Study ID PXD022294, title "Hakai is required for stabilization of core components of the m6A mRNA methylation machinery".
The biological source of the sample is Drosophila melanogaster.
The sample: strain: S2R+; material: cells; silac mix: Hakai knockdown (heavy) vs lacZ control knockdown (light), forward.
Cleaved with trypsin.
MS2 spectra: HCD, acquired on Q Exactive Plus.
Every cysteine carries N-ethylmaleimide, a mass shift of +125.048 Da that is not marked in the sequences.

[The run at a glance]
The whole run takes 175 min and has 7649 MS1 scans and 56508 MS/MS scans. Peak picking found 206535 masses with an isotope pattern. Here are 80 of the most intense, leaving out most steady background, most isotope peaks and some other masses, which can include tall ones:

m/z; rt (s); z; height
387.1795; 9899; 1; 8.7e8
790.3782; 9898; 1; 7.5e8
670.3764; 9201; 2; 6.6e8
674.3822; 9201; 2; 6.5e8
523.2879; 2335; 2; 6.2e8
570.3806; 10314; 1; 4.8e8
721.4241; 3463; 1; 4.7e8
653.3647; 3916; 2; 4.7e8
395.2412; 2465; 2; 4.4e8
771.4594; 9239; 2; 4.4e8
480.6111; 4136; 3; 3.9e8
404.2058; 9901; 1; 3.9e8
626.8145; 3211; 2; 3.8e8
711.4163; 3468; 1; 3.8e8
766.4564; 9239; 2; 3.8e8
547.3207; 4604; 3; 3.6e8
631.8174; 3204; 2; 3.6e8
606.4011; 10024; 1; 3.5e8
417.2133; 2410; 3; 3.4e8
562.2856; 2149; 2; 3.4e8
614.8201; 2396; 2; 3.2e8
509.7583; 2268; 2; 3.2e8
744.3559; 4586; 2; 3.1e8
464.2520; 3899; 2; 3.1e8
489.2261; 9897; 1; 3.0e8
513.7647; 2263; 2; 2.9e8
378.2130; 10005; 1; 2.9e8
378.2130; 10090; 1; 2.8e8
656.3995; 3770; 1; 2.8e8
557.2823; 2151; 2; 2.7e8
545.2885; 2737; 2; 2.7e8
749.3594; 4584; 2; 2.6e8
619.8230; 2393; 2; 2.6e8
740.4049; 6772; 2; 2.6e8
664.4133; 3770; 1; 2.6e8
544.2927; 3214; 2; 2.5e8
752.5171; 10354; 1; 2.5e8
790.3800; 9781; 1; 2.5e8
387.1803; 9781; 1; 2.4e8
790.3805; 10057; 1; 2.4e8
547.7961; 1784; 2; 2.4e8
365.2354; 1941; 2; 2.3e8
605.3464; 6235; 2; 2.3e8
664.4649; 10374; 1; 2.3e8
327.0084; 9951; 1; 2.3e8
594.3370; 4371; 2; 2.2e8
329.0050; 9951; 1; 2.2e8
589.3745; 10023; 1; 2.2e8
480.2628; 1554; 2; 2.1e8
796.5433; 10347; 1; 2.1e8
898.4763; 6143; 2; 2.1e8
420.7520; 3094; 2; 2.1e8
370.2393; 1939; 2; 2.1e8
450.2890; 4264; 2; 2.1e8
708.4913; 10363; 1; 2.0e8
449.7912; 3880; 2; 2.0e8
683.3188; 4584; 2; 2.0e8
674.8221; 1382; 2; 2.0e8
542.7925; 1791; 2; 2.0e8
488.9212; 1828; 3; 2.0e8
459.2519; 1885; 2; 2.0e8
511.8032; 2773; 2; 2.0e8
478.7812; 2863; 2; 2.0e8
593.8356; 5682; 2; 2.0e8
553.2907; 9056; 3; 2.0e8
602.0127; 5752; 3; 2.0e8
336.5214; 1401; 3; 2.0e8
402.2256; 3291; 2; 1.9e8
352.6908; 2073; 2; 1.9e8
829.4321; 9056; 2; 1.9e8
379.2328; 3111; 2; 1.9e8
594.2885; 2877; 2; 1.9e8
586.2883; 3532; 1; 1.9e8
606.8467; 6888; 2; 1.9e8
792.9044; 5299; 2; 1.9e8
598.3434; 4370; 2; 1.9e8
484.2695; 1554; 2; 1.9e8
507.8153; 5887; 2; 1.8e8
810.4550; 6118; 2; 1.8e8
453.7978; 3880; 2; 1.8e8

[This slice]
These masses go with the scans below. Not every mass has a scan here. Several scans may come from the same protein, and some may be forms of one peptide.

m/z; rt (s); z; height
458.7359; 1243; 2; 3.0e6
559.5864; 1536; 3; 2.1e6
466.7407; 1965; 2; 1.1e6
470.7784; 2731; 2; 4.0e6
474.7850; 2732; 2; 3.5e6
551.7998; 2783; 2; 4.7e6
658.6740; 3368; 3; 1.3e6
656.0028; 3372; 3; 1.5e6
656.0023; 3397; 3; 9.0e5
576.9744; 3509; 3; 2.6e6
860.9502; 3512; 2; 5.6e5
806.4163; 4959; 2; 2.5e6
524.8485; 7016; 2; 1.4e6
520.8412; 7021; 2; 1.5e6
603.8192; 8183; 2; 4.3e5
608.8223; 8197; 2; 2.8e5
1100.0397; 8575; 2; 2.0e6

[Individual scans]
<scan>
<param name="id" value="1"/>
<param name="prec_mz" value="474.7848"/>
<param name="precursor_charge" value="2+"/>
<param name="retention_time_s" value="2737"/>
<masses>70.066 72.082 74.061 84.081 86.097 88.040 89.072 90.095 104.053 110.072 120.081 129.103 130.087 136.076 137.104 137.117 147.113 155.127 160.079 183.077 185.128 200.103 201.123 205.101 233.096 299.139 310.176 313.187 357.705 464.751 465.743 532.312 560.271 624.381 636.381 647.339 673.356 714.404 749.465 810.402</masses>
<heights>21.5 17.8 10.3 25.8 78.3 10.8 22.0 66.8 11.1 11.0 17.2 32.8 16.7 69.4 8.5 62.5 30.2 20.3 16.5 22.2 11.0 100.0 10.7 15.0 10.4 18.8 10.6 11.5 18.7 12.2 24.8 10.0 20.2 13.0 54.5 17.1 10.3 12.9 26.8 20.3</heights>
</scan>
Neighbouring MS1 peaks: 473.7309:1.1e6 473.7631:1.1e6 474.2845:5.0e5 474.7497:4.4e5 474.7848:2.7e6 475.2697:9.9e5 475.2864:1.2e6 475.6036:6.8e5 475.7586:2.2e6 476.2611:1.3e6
Possible peptides:
1. AQLPTVSPK[Label:13C(6)15N(2)], 0.45
Protein: LD44824p (vlc, Q7K1T1), if the peptide is right
Ion assignments: y1 155.127 | y6 636.381 | y7 749.465 | b2 200.103 | b3 313.187 | y1-H2O 137.117 | b2-NH3 183.077 | immonium P 70.066 | immonium V 72.082 | immonium T 74.061 | immonium L/I 86.097

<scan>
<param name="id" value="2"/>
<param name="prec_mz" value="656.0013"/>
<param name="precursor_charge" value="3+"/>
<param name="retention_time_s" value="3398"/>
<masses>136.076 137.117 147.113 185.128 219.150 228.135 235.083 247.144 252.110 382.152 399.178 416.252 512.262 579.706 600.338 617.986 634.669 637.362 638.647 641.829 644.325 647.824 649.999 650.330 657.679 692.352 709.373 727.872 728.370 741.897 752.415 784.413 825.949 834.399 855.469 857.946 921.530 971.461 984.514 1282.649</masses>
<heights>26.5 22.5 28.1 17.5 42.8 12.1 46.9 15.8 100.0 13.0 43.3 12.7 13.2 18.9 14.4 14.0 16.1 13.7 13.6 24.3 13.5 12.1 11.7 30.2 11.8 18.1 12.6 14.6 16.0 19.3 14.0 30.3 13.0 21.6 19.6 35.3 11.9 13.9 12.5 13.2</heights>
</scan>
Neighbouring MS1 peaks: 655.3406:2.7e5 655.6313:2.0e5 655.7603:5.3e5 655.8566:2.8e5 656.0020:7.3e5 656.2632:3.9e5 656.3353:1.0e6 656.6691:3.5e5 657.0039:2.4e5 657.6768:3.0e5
Possible peptides:
1. NHFLATPTLHSM[Oxidation]PSPATK, 0.99
Protein: LD44824p (vlc, Q7K1T1)
Ion assignments: y1 147.113 | y4 416.252 | y6 600.338 | y8 834.399 | y9 971.461 | y12 1282.649 | y12++ 641.829 | y13++ 692.352 | y14++ 727.872 | y15++ 784.413 | y16++ 857.946 | y17+++ 617.986 | b2 252.110 | b3 399.178 | b4 512.262 | y15-CH4SO++ 752.415 | y16-CH4SO++ 825.949 | b2-NH3 235.083 | b3-NH3 382.152 | parent-CH4SO+++ 634.669 | parent-H2O+++ 649.999 | parent-NH3+++ 650.330 | int. LA 185.128 | y14++ isotope 728.370

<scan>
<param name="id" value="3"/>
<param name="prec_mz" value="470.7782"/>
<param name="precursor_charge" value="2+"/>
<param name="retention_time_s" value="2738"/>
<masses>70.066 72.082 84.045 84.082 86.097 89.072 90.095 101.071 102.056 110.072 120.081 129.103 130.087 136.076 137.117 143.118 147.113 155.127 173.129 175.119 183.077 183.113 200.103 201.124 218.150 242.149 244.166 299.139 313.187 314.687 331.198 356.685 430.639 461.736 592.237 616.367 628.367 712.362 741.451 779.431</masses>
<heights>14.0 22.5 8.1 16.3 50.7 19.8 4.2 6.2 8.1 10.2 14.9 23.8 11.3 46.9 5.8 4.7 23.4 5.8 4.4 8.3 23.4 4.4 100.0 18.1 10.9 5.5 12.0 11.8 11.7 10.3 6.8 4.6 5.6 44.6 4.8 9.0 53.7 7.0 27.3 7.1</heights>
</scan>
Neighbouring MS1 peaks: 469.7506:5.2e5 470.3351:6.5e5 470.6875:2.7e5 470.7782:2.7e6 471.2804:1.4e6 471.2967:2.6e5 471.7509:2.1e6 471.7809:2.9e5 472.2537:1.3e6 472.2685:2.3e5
Possible peptides:
1. AQLPTVSPK, 0.99
Protein: LD44824p (vlc, Q7K1T1)
Ion assignments: y1 147.113 | y2 244.166 | y3 331.198 | y6 628.367 | y6++ 314.687 | y7 741.451 | b2 200.103 | b3 313.187 | y1-H2O 129.103 | y1-NH3 130.087 | b2-NH3 183.077 | int. TV-CO 173.129 | int. TV-H2O 183.113 | int. TV 201.124 | int. QL 242.149 | immonium P 70.066 | immonium V 72.082 | immonium Q-NH3 84.045 | immonium K-NH3 84.082 | immonium L/I 86.097 | immonium Q 101.071

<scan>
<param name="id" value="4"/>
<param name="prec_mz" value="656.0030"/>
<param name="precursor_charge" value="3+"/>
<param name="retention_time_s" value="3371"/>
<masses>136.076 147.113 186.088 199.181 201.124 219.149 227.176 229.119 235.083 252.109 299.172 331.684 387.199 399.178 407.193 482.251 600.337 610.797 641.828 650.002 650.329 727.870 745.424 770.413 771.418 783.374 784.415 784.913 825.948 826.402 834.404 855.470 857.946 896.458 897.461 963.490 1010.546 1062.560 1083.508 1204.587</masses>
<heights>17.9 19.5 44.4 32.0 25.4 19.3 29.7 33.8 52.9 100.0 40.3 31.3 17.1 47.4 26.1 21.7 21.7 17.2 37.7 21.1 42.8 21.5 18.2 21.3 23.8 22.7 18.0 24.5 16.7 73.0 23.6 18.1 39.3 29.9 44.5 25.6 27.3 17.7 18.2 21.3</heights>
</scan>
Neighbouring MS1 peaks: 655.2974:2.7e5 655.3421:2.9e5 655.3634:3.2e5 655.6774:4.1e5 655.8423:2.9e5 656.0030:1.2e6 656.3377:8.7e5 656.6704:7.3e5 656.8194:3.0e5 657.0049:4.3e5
Same precursor as scan 2 and at about the same time. The peaks in common include that scan's b3, y1, y6, y8, y12++, y14++, y15++ and y16++.
Possible peptides:
1. NHFLATPTLHSM[Oxidation]PSPATK, 0.90
Protein: LD44824p (vlc, Q7K1T1)
Ion assignments: y1 147.113 | y6 600.337 | y8 834.404 | y12++ 641.828 | y14++ 727.870 | y15++ 784.415 | y16++ 857.946 | b2 252.109 | b3 399.178 | y16-CH4SO++ 825.948 | b2-NH3 235.083 | parent-H2O+++ 650.002 | parent-NH3+++ 650.329 | y15++ isotope 784.913

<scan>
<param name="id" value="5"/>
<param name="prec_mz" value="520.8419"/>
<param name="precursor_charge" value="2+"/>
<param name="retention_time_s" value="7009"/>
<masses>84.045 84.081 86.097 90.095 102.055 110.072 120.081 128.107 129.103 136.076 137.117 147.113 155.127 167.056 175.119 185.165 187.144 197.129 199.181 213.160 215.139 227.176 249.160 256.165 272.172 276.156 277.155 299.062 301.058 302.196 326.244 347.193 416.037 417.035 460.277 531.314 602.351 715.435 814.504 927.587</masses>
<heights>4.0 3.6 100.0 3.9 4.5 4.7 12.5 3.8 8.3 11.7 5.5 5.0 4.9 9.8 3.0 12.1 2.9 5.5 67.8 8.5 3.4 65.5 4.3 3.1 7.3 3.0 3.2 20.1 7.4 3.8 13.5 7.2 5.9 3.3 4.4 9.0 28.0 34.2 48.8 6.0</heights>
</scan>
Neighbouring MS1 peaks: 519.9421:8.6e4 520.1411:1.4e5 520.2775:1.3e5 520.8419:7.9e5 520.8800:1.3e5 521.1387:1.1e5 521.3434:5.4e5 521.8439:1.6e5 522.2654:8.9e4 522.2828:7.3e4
Possible peptides:
1. LLVLAALAEK, 0.99
Protein: LD44824p (vlc, Q7K1T1)
Ion assignments: y1 147.113 | y2 276.156 | y3 347.193 | y4 460.277 | y5 531.314 | y6 602.351 | y7 715.435 | y8 814.504 | y9 927.587 | b2 227.176 | b3 326.244 | y1-H2O 129.103 | a2 199.181 | int. LV-CO 185.165 | int. LV 213.160 | int. LAA 256.165 | immonium E-H2O 84.045 | immonium K-NH3 84.081 | immonium L/I 86.097 | immonium E 102.055

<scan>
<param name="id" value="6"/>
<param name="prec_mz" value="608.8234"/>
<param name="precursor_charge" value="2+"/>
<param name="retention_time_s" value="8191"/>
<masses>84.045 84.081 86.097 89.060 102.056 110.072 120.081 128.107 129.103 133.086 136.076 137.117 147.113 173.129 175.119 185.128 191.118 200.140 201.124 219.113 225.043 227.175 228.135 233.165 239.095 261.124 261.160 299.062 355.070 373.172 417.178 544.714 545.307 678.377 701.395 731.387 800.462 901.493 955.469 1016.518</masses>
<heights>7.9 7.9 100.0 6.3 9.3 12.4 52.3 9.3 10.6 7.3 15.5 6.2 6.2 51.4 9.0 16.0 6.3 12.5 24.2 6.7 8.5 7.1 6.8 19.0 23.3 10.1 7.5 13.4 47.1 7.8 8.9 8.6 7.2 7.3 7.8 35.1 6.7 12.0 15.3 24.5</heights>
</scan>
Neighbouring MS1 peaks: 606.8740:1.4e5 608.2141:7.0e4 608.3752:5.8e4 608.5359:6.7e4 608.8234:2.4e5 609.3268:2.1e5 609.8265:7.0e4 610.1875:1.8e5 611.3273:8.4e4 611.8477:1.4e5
Possible peptides:
1. SLDGIWNFVR[Label:13C(6)15N(4)], 0.99
Protein: Beta-glucuronidase (CG15117, Q6NL66)
Ion assignments: y1 185.128 | y4 545.307 | y5 731.387 | y7 901.493 | y8 1016.518 | b2 201.124 | b4 373.172 | a2 173.129 | immonium L/I 86.097 | immonium F 120.081

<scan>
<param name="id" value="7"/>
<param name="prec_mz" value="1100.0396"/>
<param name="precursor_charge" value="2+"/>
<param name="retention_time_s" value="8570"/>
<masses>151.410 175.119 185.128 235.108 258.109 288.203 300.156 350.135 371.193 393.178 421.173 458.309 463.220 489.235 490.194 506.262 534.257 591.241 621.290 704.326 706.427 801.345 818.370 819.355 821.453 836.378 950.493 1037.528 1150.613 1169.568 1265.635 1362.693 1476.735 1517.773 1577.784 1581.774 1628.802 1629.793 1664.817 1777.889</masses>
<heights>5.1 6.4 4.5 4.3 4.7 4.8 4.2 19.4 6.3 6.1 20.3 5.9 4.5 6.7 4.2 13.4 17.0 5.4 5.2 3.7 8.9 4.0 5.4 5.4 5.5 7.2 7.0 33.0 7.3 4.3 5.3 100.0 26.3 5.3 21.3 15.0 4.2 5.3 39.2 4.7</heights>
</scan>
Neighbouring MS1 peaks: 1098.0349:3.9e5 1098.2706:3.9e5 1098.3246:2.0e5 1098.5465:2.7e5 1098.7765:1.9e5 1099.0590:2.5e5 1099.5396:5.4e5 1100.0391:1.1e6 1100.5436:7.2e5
Possible peptides:
1. YADALSTNPDISEDTFGLLR isolated at M+1, 0.99
Protein: LD44824p (vlc, Q7K1T1)
Ion assignments: y1 175.119 | y2 288.203 | y4 458.309 | y6 706.427 | y7 821.453 | y8 950.493 | y9 1037.528 | y10 1150.613 | y11 1265.635 | y12 1362.693 | y13 1476.735 | y14 1577.784 | y15 1664.817 | y16 1777.889 | b2 235.108 | b3 350.135 | b4 421.173 | b5 534.257 | b6 621.290 | b8 836.378 | b7-H2O 704.326 | b8-H2O 818.370 | b8-NH3 819.355 | a4 393.178 | a5 506.262 | int. AL 185.128 | int. ADA 258.109 | int. DAL 300.156 | int. ADAL 371.193

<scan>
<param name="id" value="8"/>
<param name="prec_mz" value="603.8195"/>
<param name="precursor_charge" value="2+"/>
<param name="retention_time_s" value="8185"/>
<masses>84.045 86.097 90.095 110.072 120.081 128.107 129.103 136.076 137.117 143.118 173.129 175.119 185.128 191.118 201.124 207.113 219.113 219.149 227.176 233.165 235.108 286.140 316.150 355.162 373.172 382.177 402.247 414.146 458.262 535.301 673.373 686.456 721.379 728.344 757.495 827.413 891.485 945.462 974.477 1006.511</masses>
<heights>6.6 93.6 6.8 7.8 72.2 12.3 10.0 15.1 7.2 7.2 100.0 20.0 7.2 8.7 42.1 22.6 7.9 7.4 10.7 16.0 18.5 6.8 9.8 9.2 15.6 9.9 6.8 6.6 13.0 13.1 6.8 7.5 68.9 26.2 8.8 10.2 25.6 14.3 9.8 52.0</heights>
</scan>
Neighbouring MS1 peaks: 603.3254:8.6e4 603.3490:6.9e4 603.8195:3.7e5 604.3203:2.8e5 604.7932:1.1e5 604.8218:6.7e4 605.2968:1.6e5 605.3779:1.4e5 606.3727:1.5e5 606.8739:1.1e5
Relative to scan 6, the neutral mass is about 10.01 Da lighter. The peaks in common include that scan's b2 and b4. Shifted by that mass: scan 6's y1 to 175.119, y4 to 535.301, y5 to 721.379, y7 to 891.485, y8 to 1006.511.
Possible peptides:
1. SLDGIWNFVR, 0.99
Protein: Beta-glucuronidase (CG15117, Q6NL66)
Ion assignments: y1 175.119 | y4 535.301 | y5 721.379 | y7 891.485 | y8 1006.511 | b2 201.124 | b3 316.150 | b4 373.172 | b4-H2O 355.162 | a2 173.129 | int. LDG 286.140 | immonium L/I 86.097 | immonium F 120.081

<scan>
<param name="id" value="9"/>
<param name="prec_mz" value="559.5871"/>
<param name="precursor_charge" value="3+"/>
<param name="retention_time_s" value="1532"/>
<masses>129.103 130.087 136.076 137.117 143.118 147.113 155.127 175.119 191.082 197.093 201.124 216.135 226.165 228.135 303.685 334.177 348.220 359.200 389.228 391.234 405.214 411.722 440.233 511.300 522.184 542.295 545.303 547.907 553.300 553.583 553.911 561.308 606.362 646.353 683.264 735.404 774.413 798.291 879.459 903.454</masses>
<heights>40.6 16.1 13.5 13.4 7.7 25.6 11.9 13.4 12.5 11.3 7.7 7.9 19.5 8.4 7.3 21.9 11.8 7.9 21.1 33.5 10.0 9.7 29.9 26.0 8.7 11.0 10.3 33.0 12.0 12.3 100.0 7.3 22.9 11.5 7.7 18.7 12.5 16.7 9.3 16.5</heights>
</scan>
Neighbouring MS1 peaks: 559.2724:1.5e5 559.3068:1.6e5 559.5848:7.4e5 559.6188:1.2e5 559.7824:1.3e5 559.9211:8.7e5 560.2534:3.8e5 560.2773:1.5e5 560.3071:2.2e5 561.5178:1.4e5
Possible peptides: none found

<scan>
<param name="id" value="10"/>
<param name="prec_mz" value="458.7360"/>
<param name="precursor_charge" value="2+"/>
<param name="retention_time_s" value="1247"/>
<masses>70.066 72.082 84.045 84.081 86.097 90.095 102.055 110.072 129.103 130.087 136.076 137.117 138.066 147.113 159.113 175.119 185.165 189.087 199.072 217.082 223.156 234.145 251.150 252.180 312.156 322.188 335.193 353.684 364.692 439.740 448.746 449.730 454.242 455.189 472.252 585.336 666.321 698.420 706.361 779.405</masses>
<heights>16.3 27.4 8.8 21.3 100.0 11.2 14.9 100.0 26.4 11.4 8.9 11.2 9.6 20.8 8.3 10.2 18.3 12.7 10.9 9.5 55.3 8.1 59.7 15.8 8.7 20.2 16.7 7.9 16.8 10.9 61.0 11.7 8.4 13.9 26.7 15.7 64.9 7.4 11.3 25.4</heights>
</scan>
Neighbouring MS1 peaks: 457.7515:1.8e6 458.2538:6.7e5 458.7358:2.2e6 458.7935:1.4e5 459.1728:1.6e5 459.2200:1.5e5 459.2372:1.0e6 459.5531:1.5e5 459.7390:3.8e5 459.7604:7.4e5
Possible peptides:
1. HLSQEFR, 0.98
Protein: LD44824p (vlc, Q7K1T1)
Ion assignments: y1 175.119 | y2 322.188 | y5 666.321 | y6 779.405 | b2 251.150 | a2 223.156 | parent-H2O++ 449.730 | immonium E-H2O 84.045 | immonium L/I 86.097 | immonium E 102.055 | immonium H 110.072
Probable co-eluting peptide: ESLLHTSK (2+), giving y1 147.113 | b2 217.082 | y2 234.145 | y3 335.193 | y4 472.252 | y5 585.336 | y6 698.420

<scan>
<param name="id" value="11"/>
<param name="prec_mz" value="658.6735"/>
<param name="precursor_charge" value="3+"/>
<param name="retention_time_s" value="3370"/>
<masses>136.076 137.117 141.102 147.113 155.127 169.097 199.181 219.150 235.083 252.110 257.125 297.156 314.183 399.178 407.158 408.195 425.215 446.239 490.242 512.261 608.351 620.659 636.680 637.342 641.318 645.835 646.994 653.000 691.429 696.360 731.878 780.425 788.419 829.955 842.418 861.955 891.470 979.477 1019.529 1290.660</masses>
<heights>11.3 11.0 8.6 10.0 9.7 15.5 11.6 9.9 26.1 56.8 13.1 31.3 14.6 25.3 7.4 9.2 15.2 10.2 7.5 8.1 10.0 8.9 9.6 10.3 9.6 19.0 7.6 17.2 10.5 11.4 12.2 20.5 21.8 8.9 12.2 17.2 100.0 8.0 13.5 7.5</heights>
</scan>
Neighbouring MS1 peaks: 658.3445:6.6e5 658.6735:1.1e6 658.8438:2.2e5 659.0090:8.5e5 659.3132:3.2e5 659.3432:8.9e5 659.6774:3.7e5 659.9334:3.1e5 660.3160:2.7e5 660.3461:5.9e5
Compared with scan 4, the neutral mass is about 8.01 Da heavier. Recurring here: that scan's b2 and b3. Moved by the same mass, divided by the ion's charge: that scan's y1 to 155.127, y6 to 608.351, y8 to 842.418, y12++ to 645.835, y14++ to 731.878.
Possible peptides:
1. NHFLATPTLHSM[Oxidation]PSPATK[Label:13C(6)15N(2)], 0.99
Protein: LD44824p (vlc, Q7K1T1)
Ion assignments: y1 155.127 | y6 608.351 | y8 842.418 | y9 979.477 | y9++ 490.242 | y12 1290.660 | y12++ 645.835 | y13++ 696.360 | y14++ 731.878 | y15++ 788.419 | y16++ 861.955 | y17+++ 620.659 | b2 252.110 | b3 399.178 | b4 512.261 | y1-H2O 137.117 | y16-CH4SO++ 829.955 | b2-NH3 235.083 | parent-CH4SO+++ 637.342 | parent-NH3+++ 653.000 | int. PA-CO 141.102 | int. PA 169.097

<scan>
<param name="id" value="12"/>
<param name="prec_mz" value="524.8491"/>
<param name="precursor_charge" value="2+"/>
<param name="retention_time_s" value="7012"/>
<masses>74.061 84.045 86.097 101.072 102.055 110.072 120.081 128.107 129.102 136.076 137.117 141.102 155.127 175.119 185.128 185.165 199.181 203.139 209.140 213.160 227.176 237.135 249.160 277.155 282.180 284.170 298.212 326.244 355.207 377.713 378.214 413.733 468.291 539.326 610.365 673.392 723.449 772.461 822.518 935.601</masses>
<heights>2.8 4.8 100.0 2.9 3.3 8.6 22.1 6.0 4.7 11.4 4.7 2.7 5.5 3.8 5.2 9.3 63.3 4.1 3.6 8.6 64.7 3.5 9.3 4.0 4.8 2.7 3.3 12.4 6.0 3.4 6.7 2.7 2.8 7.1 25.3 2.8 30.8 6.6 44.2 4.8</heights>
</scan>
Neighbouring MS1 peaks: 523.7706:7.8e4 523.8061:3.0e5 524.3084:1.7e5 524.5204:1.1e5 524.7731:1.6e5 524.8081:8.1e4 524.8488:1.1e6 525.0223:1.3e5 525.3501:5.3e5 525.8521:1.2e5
Relative to scan 5, the neutral mass is about 8.01 Da heavier. Shared peaks include scan 5's b2 and b3. Shifted by that mass: scan 5's y1 to 155.127, y2 to 284.170, y3 to 355.207, y4 to 468.291, y5 to 539.326.
Possible peptides:
1. LLVLAALAEK[Label:13C(6)15N(2)], 0.99
Protein: LD44824p (vlc, Q7K1T1)
Ion assignments: y1 155.127 | y2 284.170 | y3 355.207 | y4 468.291 | y5 539.326 | y6 610.365 | y7 723.449 | y8 822.518 | y9 935.601 | b2 227.176 | b3 326.244 | y1-H2O 137.117 | a2 199.181 | int. LA 185.128 | int. LV-CO 185.165 | int. LV 213.160 | immonium E-H2O 84.045 | immonium L/I 86.097 | immonium E 102.055

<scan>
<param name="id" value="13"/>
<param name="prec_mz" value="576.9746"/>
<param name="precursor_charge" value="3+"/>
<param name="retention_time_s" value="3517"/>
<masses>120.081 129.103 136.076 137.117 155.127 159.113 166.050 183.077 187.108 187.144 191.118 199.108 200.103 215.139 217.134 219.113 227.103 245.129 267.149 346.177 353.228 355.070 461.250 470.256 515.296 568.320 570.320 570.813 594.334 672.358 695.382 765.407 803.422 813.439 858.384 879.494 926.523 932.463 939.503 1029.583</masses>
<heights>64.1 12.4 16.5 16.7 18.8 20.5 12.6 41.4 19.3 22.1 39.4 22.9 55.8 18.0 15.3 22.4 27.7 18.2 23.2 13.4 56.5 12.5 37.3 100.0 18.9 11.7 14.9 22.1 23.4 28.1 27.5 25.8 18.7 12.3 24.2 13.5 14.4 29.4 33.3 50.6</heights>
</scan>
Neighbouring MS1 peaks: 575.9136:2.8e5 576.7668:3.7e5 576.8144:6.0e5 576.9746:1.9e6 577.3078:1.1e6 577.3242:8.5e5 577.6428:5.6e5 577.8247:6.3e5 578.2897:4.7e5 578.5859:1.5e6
Possible peptides:
1. AQSVADQPDLHTIPTK[Label:13C(6)15N(2)], 0.80
Protein: LD44824p (vlc, Q7K1T1), if the peptide is right
Ion assignments: y1 155.127 | y3 353.228 | y9 1029.583 | y9++ 515.296 | y12++ 672.358 | y14++ 765.407 | b2 200.103 | y1-H2O 137.117 | y10-H2O++ 570.320 | y10-NH3++ 570.813 | b2-NH3 183.077

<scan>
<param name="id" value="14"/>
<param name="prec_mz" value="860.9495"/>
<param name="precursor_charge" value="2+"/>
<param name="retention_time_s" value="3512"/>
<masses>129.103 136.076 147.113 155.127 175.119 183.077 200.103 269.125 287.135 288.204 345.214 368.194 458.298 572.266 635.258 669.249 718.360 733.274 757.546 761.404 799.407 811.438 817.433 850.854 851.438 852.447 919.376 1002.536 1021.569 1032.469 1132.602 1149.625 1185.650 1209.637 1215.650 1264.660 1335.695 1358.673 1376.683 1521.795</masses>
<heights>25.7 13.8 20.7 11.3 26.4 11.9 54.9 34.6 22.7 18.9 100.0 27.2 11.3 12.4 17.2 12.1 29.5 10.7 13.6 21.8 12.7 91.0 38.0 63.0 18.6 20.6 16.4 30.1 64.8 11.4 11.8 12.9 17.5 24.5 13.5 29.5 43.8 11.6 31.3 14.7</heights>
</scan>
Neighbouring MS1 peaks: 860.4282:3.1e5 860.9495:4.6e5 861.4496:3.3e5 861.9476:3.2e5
Possible peptides:
1. AQSVADQPDLHTIPTK, 0.99
Protein: LD44824p (vlc, Q7K1T1)
Ion assignments: y1 147.113 | y3 345.214 | y4 458.298 | y9 1021.569 | y10 1149.625 | y11 1264.660 | y12 1335.695 | y14 1521.795 | y14++ 761.404 | b2 200.103 | b3 287.135 | b6 572.266 | b13 1376.683 | y1-H2O 129.103 | y10-NH3 1132.602 | b2-NH3 183.077 | b3-H2O 269.125 | b4-H2O 368.194 | b13-H2O 1358.673

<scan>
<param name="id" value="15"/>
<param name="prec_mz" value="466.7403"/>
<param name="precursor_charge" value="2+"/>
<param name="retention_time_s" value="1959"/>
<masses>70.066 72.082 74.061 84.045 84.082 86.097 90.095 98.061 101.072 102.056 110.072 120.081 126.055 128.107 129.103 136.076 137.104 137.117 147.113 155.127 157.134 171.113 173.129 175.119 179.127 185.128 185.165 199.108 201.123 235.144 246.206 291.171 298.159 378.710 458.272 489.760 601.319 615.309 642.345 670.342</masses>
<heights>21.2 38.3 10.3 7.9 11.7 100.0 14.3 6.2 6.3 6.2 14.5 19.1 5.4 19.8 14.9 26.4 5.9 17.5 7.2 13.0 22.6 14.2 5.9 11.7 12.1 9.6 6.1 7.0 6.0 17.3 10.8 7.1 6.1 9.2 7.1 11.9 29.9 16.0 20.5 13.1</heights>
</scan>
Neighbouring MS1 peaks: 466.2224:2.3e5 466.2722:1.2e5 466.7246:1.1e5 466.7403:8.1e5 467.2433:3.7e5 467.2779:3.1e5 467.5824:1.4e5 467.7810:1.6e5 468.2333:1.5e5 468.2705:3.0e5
Possible peptides: no confident match

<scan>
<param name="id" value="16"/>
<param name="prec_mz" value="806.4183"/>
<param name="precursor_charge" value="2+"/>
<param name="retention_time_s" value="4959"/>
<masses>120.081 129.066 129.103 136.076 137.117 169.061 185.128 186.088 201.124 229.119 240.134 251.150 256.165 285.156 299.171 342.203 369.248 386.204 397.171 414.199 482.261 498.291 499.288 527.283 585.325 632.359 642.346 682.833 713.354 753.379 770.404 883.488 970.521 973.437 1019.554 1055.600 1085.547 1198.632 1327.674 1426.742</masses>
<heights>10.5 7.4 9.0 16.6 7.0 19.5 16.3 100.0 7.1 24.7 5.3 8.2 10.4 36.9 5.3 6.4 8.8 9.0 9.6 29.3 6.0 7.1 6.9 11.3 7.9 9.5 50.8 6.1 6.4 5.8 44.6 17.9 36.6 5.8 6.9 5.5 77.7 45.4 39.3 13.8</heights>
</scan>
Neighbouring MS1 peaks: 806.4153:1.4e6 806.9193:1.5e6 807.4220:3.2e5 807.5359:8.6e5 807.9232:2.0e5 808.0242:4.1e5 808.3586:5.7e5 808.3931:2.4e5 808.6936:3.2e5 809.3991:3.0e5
Possible peptides:
1. GQVEIDSLQGSELAR[Label:13C(6)15N(4)], 0.99
Protein: LD44824p (vlc, Q7K1T1)
Ion assignments: y1 185.128 | y2 256.165 | y3 369.248 | y4 498.291 | y5 585.325 | y6 642.346 | y7 770.404 | y8 883.488 | y9 970.521 | y10 1085.547 | y11 1198.632 | y12 1327.674 | y13 1426.742 | b2 186.088 | b3 285.156 | b4 414.199 | b5 527.283 | y7-NH3 753.379 | b2-NH3 169.061 | b4-NH3 397.171 | a4 386.204 | a5 499.288 | int. SL 201.124 | int. VE 229.119 | int. LQG 299.171 | int. VEI 342.203

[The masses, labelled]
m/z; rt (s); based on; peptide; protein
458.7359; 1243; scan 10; HLSQEFR; vlc
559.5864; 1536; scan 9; no label; -
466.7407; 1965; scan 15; no label; -
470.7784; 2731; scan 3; AQLPTVSPK; vlc
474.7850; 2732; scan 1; AQLPTVSPK[Label:13C(6)15N(2)] (only a guess); vlc, if the peptide is right
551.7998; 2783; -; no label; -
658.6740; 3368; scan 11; NHFLATPTLHSM[Oxidation]PSPATK[Label:13C(6)15N(2)]; vlc
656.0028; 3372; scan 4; NHFLATPTLHSM[Oxidation]PSPATK; vlc
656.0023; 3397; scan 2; NHFLATPTLHSM[Oxidation]PSPATK; vlc
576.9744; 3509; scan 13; AQSVADQPDLHTIPTK[Label:13C(6)15N(2)] (uncertain); vlc, if the peptide is right
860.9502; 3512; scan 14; AQSVADQPDLHTIPTK; vlc
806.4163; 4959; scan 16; GQVEIDSLQGSELAR[Label:13C(6)15N(4)]; vlc
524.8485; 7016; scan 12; LLVLAALAEK[Label:13C(6)15N(2)]; vlc
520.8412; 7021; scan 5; LLVLAALAEK; vlc
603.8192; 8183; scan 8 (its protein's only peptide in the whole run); SLDGIWNFVR; Beta-glucuronidase (Q6NL66) (rests on one peptide)
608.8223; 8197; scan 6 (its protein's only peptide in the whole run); SLDGIWNFVR[Label:13C(6)15N(4)]; Beta-glucuronidase (Q6NL66) (rests on one peptide)
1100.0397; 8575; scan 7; YADALSTNPDISEDTFGLLR isolated at M+1; vlc

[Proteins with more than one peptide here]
- Scans 2, 3, 4, 5, 7, 10, 11, 12, 14 and 16: 7 peptides of LD44824p (vlc, Q7K1T1). These scans cover residues 160-177, 245-259, 309-324, 397-426 and 499-514 of its 605 residues. Scans 1 and 13 may belong here too.